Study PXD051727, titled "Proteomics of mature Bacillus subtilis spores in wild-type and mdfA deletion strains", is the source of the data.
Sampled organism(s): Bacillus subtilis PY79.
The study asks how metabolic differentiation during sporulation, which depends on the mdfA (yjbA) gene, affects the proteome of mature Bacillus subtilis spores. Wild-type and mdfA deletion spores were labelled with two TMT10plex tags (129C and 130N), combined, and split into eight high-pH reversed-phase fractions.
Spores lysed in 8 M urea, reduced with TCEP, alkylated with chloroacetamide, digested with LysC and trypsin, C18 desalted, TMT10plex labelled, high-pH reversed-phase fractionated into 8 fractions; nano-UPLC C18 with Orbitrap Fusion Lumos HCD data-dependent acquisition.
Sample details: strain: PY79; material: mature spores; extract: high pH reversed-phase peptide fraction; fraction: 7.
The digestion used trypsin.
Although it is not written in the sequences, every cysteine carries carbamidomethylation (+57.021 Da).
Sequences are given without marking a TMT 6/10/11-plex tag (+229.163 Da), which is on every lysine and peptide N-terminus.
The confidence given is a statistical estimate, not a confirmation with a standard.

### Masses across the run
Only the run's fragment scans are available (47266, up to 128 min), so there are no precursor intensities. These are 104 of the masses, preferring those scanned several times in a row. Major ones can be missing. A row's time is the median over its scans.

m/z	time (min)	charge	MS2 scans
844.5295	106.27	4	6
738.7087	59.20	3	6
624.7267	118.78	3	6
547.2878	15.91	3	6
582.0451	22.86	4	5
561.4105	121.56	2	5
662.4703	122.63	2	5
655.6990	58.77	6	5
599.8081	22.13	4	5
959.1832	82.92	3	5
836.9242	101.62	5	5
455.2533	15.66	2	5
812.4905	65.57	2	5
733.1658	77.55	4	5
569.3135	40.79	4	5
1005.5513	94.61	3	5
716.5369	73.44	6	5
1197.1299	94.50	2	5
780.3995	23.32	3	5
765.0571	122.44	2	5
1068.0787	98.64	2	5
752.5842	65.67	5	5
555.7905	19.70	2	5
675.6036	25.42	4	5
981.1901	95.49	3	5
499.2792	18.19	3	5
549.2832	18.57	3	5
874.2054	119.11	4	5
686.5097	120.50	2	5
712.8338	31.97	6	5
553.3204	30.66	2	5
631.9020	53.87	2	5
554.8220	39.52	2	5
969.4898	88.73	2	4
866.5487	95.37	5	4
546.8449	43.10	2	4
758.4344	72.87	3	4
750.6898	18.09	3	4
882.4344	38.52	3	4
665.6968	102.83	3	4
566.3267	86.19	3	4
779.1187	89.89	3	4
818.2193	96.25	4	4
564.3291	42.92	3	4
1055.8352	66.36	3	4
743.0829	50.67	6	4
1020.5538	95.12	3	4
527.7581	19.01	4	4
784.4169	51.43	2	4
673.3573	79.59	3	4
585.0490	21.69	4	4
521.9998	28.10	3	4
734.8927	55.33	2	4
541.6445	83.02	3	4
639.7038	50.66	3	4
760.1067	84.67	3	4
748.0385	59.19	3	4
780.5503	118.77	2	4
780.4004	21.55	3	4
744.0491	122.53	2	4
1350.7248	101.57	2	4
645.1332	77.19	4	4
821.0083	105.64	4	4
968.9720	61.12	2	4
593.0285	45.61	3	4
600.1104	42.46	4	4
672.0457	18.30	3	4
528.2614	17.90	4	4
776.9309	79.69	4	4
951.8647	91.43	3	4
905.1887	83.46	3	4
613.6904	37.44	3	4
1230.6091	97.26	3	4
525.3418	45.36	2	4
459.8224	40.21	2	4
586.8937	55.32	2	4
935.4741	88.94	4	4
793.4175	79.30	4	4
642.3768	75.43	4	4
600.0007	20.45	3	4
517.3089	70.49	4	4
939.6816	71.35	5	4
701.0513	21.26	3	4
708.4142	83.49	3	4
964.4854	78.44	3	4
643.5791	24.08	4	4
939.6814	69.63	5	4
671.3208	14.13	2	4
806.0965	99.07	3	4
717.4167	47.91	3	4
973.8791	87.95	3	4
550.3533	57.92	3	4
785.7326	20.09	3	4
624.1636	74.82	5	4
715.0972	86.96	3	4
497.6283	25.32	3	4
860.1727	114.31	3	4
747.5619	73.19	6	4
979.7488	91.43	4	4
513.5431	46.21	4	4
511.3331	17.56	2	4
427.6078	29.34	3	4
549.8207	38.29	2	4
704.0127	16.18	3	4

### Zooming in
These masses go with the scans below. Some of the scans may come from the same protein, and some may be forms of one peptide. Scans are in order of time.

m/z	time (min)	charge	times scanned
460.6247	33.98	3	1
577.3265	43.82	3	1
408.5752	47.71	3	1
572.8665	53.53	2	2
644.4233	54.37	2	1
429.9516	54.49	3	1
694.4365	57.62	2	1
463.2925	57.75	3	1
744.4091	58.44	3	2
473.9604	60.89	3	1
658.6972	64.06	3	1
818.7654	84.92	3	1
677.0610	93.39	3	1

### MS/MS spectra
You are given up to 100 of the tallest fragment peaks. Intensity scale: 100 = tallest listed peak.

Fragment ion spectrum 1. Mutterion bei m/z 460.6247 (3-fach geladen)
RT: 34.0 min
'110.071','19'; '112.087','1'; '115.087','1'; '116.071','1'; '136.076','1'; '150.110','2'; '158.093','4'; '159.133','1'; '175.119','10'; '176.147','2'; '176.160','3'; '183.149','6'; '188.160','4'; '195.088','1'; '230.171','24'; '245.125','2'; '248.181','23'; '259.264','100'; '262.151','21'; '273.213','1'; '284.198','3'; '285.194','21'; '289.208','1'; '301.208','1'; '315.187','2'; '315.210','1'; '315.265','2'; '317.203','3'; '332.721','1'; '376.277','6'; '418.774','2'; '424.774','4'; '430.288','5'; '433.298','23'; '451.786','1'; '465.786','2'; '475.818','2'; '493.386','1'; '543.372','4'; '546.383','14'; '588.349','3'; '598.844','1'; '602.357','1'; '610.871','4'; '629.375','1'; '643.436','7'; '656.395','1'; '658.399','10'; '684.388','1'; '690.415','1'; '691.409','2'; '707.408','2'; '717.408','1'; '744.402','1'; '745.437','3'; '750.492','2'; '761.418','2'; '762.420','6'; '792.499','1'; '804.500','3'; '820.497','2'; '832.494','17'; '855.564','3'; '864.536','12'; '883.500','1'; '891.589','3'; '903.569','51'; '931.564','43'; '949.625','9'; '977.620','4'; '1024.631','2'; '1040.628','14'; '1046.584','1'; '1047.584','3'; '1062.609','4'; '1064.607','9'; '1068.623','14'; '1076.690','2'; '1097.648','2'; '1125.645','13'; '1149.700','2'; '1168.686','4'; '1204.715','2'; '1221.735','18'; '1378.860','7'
Plausible peptides:
#1 YKNIVQR as its M+1 isotope - 0.50
#2 anything else - 0.50
Peaks accounted for:
112.087,Imm-R-NH3
136.076,Imm-Y
158.093,y1-NH3
175.119,y1
230.171,intact tag
315.187,y5++
629.375,y5
750.492,b2
864.536,b3
949.625,a4
977.620,b4
1076.690,b5
1378.860,parent

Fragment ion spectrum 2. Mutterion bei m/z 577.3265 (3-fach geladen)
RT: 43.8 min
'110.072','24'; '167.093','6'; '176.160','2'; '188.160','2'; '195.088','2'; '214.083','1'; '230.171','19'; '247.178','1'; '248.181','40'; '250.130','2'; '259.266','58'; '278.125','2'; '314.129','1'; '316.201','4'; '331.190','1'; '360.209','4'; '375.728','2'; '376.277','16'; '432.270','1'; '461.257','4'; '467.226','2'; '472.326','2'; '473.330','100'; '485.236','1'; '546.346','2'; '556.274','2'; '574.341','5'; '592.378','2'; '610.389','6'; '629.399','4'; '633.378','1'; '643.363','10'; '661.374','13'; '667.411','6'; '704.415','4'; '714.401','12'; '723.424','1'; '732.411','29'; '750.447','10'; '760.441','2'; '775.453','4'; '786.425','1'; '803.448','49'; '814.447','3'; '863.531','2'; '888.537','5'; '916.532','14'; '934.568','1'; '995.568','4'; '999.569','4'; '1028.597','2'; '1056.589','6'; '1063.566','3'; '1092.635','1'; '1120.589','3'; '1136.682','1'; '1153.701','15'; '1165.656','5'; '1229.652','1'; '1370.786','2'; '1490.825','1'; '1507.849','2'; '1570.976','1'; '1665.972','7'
Plausible peptides: unidentified

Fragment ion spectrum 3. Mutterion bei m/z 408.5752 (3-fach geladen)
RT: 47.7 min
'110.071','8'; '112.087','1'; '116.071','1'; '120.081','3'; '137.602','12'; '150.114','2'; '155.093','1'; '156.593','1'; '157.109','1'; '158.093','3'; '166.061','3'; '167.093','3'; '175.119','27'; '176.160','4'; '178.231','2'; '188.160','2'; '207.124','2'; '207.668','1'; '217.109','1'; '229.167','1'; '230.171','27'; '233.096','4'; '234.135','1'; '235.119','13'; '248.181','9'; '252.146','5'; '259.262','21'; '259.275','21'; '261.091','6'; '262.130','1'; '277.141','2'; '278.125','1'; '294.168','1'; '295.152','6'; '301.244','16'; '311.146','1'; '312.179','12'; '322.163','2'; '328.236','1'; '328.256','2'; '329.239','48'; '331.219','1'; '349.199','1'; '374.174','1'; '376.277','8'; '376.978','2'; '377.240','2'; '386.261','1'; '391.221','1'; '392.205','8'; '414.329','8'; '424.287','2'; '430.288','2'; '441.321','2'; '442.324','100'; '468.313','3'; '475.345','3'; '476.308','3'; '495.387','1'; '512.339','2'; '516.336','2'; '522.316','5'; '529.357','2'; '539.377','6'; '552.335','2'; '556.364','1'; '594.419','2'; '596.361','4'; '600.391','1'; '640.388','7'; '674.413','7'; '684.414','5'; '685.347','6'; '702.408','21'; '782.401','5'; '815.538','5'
Plausible peptides: no confident match

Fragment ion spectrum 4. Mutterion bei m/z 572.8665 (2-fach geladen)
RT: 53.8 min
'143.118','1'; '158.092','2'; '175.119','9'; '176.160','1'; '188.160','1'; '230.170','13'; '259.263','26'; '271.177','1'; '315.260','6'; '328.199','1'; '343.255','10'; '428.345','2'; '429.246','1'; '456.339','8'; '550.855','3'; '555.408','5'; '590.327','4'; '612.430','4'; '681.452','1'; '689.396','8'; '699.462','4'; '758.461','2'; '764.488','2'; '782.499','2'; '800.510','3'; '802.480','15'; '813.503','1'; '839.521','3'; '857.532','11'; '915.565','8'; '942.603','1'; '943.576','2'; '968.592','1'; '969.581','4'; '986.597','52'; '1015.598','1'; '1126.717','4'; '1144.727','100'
Plausible peptides:
#1 LSVGATIVR - 0.65
#2 LSVGATVIR - 0.25
The peaks leave doubt about the order of one residue pair.
Peaks accounted for (top candidate):
158.092,y1-NH3
175.119,y1
230.170,intact tag
271.177,y5-H2O++
315.260,a1
343.255,b1
758.461,b6
802.480,y8
1144.727,parent

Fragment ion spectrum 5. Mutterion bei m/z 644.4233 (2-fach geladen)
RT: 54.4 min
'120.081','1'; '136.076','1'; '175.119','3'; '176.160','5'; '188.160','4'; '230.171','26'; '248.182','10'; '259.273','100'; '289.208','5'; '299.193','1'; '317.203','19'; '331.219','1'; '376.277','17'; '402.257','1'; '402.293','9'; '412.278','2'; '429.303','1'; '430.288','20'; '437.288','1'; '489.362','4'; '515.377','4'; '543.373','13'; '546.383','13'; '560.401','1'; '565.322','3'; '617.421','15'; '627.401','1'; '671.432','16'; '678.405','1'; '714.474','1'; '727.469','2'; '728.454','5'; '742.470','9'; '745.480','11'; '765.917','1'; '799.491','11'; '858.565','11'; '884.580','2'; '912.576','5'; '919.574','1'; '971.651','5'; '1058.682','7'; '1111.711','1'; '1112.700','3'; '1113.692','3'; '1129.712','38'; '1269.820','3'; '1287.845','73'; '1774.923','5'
Plausible peptides:
#1 SIIQAGIK - 0.99
Peaks accounted for:
230.171,intact tag
289.208,a1
317.203,b1
376.277,y1
402.293,a2
412.278,b2-H2O
430.288,b2
489.362,y2
515.377,a3
543.373,b3
546.383,y3
617.421,y4
671.432,b4
714.474,a5
728.454,y5-NH3
742.470,b5
745.480,y5
799.491,b6
858.565,y6
884.580,a7
912.576,b7
971.651,y7
1287.845,parent

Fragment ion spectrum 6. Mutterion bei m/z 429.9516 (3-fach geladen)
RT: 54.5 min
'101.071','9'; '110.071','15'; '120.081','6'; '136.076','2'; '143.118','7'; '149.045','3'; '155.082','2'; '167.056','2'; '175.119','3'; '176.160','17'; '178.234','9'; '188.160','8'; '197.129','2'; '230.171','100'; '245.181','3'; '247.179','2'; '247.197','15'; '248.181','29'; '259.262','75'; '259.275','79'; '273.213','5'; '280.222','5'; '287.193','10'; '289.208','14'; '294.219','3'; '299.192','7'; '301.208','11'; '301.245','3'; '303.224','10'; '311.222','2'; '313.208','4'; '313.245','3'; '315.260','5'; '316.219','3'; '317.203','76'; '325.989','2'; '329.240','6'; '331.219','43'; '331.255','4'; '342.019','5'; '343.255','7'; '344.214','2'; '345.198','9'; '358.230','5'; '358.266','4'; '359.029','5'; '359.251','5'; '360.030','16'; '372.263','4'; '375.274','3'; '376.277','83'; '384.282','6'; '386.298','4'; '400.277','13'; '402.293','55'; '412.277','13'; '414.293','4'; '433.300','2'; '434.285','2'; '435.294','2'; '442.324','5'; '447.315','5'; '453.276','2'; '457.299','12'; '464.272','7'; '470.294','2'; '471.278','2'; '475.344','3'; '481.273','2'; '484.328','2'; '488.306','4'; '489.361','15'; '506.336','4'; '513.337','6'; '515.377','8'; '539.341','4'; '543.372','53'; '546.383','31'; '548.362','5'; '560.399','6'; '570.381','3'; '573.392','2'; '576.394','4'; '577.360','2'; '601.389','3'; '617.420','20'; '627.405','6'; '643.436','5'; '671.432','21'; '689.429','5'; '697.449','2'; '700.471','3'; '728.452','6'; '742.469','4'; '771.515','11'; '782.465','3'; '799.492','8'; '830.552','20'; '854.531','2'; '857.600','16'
Same neutral mass as scan 5, in a different charge state and at about the same time. The peaks in common include scan 5's b3, b4, b5, b6, y1, y2, y3 and y4.
Plausible peptides:
#1 SIIQAGIK - 0.99
Peaks accounted for:
101.071,Imm-Q
230.171,intact tag
245.181,y2++
289.208,a1
317.203,b1
358.266,y1-H2O
359.251,y1-NH3
376.277,y1
402.293,a2
412.277,b2-H2O
489.361,y2
515.377,a3
543.372,b3
546.383,y3
617.420,y4
643.436,a4
671.432,b4
728.452,y5-NH3
742.469,b5
782.465,b6-NH3
799.492,b6

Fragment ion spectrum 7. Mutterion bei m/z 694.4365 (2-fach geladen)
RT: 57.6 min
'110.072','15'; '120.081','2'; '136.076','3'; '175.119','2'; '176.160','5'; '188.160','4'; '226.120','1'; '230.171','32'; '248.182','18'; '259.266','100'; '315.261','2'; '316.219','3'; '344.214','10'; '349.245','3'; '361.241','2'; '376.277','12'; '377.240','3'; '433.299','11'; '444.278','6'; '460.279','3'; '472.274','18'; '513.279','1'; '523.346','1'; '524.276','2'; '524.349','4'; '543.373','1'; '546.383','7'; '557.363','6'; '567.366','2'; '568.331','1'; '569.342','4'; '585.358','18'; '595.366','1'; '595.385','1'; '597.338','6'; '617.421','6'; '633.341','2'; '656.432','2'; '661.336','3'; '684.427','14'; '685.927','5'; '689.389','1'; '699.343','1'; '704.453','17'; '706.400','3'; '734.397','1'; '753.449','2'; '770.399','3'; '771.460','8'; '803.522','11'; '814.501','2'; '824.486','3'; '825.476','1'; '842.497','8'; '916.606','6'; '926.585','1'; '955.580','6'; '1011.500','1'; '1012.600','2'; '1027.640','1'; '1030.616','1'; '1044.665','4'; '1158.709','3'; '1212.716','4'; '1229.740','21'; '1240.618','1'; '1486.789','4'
Plausible peptides:
#1 NQLVSALGK - 0.99
Peaks accounted for:
230.171,intact tag
316.219,a1
344.214,b1
376.277,y1
433.299,y2
444.278,a2
472.274,b2
546.383,y3
557.363,a3
568.331,b3-NH3
585.358,b3
617.421,y4
656.432,a4
684.427,b4
685.927,parent-NH3++
704.453,y5
753.449,b5-H2O
771.460,b5
803.522,y6
814.501,a6
824.486,b6-H2O
825.476,b6-NH3
842.497,b6
916.606,y7
955.580,b7
1012.600,b8
1027.640,y8-NH3
1044.665,y8

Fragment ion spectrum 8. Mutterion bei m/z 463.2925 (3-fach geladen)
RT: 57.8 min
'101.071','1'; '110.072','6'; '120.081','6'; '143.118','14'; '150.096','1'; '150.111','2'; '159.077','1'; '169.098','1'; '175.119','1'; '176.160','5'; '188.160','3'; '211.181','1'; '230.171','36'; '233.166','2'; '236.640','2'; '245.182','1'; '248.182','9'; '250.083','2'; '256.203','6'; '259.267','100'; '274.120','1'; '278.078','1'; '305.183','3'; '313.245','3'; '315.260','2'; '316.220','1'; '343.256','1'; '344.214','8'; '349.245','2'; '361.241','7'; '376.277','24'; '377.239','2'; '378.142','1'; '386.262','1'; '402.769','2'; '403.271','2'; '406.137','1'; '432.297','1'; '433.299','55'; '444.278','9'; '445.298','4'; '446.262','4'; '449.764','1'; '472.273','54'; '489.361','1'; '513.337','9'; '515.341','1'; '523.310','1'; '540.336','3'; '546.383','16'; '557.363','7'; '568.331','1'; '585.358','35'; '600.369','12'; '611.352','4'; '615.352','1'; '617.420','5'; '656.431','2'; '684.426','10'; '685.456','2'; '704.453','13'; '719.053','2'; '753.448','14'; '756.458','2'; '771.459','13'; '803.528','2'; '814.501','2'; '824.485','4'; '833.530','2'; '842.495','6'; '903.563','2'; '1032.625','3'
Same neutral mass as scan 7, at another charge and at about the same time. Recurring here: scan 7's b5, b6, y1, y2, y3, y4, y5 and y6.
Plausible peptides:
#1 NQLVSALGK - 0.99
Peaks accounted for:
101.071,Imm-Q
159.077,internal SA
230.171,intact tag
316.220,a1
344.214,b1
376.277,y1
433.299,y2
444.278,a2
472.273,b2
546.383,y3
557.363,a3
568.331,b3-NH3
585.358,b3
617.420,y4
656.431,a4
684.426,b4
704.453,y5
753.448,b5-H2O
771.459,b5
803.528,y6
814.501,a6
824.485,b6-H2O
842.495,b6

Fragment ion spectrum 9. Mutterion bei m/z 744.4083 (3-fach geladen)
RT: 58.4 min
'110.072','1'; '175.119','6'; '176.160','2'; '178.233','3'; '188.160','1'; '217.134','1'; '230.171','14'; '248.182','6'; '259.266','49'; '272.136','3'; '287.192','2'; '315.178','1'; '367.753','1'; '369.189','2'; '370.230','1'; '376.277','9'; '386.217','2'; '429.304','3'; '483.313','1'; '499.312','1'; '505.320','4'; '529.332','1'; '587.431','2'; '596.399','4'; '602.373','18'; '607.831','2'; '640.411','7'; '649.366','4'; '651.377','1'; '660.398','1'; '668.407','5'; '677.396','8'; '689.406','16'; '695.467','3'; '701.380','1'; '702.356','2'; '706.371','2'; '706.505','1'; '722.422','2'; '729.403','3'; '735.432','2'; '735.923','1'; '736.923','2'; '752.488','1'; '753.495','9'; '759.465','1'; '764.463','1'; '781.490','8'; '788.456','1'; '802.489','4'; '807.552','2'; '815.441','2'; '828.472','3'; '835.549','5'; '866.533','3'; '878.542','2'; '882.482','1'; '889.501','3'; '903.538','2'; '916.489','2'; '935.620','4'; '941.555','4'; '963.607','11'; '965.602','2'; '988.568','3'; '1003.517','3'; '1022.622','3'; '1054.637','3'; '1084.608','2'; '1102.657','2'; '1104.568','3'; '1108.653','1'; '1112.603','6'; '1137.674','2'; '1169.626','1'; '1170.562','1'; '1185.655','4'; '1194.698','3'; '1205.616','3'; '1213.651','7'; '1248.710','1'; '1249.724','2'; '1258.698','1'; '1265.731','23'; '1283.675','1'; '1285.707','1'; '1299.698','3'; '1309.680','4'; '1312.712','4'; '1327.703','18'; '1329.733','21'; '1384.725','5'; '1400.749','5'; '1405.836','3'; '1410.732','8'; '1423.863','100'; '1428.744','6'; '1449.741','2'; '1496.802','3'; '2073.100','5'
Plausible peptides: unassigned
A peptide near this m/z would explain some peaks: GM[+15.9949]LLVGNVGINR, charge 2, m/z 744.43; its peaks: y1 175.119, b4 660.398, y7 729.403, b5 759.465, y8 828.472, y9 941.555, y10 1054.637

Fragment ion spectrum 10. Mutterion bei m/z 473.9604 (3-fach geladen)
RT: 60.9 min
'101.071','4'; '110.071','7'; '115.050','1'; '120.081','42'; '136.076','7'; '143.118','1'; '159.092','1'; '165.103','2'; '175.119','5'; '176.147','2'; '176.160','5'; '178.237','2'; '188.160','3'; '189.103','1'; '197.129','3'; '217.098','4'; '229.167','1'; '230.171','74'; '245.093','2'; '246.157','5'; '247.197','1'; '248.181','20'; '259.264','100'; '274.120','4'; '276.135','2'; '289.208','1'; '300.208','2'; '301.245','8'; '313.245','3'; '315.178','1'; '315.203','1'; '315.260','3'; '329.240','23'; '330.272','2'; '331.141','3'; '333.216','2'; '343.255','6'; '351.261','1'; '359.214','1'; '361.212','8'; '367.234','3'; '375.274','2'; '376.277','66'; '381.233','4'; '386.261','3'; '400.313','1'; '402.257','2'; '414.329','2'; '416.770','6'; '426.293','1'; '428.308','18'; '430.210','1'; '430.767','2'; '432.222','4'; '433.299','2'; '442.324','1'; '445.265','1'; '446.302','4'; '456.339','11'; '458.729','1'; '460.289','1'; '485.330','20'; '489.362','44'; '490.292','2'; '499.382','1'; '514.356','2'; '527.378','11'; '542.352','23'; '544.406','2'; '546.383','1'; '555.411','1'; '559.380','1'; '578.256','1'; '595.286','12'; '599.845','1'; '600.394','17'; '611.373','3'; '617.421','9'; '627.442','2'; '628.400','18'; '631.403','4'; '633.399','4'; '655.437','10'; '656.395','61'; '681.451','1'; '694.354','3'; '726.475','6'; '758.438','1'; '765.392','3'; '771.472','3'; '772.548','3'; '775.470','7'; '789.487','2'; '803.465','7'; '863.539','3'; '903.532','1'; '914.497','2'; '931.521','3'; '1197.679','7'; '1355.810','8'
Plausible peptides:
#1 VVGGNFQIK - 0.99
Peaks accounted for:
101.071,Imm-Q
115.050,internal GG
120.081,Imm-F
230.171,intact tag
276.135,internal FQ
301.245,a1
329.240,b1
376.277,y1
400.313,a2
428.308,b2
485.330,b3
489.362,y2
514.356,a4
542.352,b4
600.394,y3-NH3
617.421,y3
628.400,a5
656.395,b5
775.470,a6
803.465,b6
903.532,a7
914.497,b7-NH3
931.521,b7

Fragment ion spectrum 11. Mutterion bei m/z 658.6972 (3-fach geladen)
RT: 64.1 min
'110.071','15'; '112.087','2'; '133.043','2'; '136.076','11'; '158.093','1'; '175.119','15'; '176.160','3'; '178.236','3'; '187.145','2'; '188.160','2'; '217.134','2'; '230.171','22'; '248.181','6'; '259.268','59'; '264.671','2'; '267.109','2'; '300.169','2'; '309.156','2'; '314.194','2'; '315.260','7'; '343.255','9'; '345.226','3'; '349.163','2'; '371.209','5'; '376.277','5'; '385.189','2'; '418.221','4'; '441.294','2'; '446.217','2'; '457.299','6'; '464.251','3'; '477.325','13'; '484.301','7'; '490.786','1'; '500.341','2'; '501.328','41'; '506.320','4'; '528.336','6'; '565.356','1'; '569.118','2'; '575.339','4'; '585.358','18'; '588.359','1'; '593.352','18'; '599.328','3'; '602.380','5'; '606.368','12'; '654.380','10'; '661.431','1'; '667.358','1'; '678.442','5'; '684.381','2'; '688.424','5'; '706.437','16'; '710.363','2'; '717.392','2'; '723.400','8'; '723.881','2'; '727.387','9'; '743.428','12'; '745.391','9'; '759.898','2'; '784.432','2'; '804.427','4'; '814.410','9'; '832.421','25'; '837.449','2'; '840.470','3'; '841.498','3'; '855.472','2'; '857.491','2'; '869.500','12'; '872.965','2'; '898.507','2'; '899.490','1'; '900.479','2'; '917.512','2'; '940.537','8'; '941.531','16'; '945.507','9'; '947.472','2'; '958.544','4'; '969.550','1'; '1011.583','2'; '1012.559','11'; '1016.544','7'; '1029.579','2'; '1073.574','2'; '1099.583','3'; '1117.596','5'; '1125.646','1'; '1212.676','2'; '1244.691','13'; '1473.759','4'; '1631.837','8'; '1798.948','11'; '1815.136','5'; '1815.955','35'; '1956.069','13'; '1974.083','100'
Plausible peptides:
#1 LNAGCSLATLQDGLRR - 0.99
Peaks accounted for:
112.087,Imm-R-NH3
133.043,Imm-C(cam)
158.093,y1-NH3
175.119,y1
230.171,intact tag
300.169,y5-NH3++
314.194,y2-NH3
315.260,a1
343.255,b1
457.299,b2
484.301,y4-NH3
500.341,a3
501.328,y4
528.336,b3
585.358,b4
599.328,y5-NH3
717.392,a5
723.881,y13++
745.391,b5
804.427,a6
814.410,b6-H2O
832.421,b6
840.470,y7-NH3
857.491,y7
917.512,a7
940.537,y8-H2O
945.507,b7
958.544,y8
1011.583,y9-H2O
1012.559,y9-NH3
1016.544,b8
1029.579,y9
1099.583,b9-H2O
1117.596,b9
1125.646,y10-NH3
1212.676,b10-H2O
1473.759,b12
1631.837,y15
1974.083,parent

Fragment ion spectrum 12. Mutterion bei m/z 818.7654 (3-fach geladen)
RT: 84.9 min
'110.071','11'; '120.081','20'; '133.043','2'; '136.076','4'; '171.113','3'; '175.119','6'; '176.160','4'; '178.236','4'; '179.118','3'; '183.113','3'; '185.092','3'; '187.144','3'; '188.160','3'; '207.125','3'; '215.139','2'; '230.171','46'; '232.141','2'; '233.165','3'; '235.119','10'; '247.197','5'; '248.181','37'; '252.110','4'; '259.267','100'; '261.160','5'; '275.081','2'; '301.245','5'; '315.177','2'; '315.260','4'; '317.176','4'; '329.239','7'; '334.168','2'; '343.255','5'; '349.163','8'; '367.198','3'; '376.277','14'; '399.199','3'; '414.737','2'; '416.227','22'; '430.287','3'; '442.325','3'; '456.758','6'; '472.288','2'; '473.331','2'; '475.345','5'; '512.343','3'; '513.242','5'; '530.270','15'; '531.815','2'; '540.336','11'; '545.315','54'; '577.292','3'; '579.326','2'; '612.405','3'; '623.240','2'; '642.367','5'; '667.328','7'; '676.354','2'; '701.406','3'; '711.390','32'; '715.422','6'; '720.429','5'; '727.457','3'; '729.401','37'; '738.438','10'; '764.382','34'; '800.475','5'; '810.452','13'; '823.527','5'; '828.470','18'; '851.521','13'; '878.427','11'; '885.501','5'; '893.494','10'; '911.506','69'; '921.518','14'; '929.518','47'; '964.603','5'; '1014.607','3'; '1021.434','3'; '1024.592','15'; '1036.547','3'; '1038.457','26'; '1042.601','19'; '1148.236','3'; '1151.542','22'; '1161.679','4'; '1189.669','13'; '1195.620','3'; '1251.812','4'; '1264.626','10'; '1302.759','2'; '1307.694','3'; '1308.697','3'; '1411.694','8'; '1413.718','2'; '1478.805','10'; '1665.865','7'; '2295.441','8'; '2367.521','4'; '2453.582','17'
Plausible peptides:
#1 LSDPSVTLFILCNPHNPSGR as its M+1 isotope - 0.99
Peaks accounted for:
110.071,Imm-H
120.081,Imm-F
133.043,Imm-C(cam)
175.119,y1
185.092,internal PS
187.144,internal TL-CO
207.125,internal PH-CO
215.139,internal TL
230.171,intact tag
232.141,y2
233.165,internal LF-CO
235.119,internal PH
252.110,internal HN
261.160,internal LF
275.081,internal CN
315.260,a1
334.168,y6++
343.255,b1
349.163,internal NPH
399.199,y4-NH3
416.227,y4
430.287,b2
513.242,y5-NH3
530.270,y5
545.315,b3
642.367,b4
667.328,y6
701.406,a5
711.390,b5-H2O
729.401,b5
764.382,y7
800.475,a6
810.452,b6-H2O
828.470,b6
878.427,y8
911.506,b7-H2O
929.518,b7
1014.607,a8
1021.434,y9-NH3
1024.592,b8-H2O
1038.457,y9
1042.601,b8
1151.542,y10
1161.679,a9
1189.669,b9
1264.626,y11
1302.759,b10
1411.694,y12

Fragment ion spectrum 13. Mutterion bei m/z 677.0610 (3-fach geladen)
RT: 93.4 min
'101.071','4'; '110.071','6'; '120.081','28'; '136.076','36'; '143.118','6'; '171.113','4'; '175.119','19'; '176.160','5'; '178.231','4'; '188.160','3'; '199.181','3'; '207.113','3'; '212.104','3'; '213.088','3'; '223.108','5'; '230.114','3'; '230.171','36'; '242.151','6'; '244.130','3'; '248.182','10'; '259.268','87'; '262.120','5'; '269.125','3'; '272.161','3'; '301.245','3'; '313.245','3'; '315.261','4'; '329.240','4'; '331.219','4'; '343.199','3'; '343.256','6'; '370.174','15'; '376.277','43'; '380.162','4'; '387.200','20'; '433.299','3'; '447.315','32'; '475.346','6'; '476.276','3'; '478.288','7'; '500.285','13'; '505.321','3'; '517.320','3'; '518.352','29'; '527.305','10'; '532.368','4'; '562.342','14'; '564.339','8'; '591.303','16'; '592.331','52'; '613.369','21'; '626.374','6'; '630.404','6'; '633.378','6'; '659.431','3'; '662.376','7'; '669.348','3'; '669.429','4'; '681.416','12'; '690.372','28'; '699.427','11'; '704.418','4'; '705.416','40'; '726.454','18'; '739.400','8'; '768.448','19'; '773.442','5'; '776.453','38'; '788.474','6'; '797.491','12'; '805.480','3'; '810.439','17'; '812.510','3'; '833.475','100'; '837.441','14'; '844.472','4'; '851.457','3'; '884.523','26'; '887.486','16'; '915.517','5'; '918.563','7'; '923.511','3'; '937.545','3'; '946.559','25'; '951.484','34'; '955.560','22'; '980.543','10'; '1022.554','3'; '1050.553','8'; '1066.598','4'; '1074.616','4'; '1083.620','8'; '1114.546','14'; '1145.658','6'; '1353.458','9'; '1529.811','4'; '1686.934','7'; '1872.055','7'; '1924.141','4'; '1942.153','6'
Plausible peptides:
#1 TFNIAGLQASAIIIPDR - 0.99
Peaks accounted for:
101.071,Imm-Q
120.081,Imm-F
143.118,internal GL-CO
171.113,internal GL
175.119,y1
212.104,internal ASA-H2O
213.088,internal PD
230.114,internal ASA
230.171,intact tag
242.151,internal LQ
262.120,internal FN
272.161,internal SAI
331.219,b1
343.199,internal ASAI
370.174,y3-NH3
387.200,y3
478.288,b2
500.285,y4
564.339,a3
592.331,b3
613.369,y5
705.416,b4
726.454,y6
776.453,b5
797.491,y7
805.480,a6
833.475,b6
884.523,y8
918.563,a7
937.545,y9-H2O
946.559,b7
955.560,y9
1066.598,y10-NH3
1074.616,b8
1083.620,y10
1145.658,b9
Likely interfering peptide: VM[+15.9949]DVFNYFSYAAK, charge 3, m/z 677.02; its peaks: y1 376.277, y2 447.315, b2 476.276, y3 518.352, b3 591.303, y4 681.416, b4 690.372, y5 768.448, b5 837.441, y6 915.517, b6 951.484, b7 1114.546

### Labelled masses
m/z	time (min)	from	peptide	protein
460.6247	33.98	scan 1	YKNIVQR as its M+1 isotope (uncertain)	pel, if the peptide is right
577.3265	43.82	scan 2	not assigned	-
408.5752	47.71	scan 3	not assigned	-
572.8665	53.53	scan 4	LSVGATIVR (uncertain)	comEB, if the peptide is right
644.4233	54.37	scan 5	SIIQAGIK	comEB
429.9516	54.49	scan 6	SIIQAGIK	comEB
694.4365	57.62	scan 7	NQLVSALGK	pel
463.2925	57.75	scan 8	NQLVSALGK	pel
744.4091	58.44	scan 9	not assigned	-
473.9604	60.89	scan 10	VVGGNFQIK	pel
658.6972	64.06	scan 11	LNAGCSLATLQDGLRR	patB
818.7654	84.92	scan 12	LSDPSVTLFILCNPHNPSGR as its M+1 isotope	patB
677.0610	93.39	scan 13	TFNIAGLQASAIIIPDR	patB

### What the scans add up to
- Scans 7, 8 and 10: 2 peptides of Pectate lyase (pel, P39116). These scans cover residues 60-68 and 161-169 of its 420 residues. Scan 1 may belong here too.
- Scans 11, 12 and 13: 3 peptides of Cystathionine beta-lyase PatB (patB, Q08432). These scans cover residues 156-175, 235-251 and 366-381 of its 387 residues.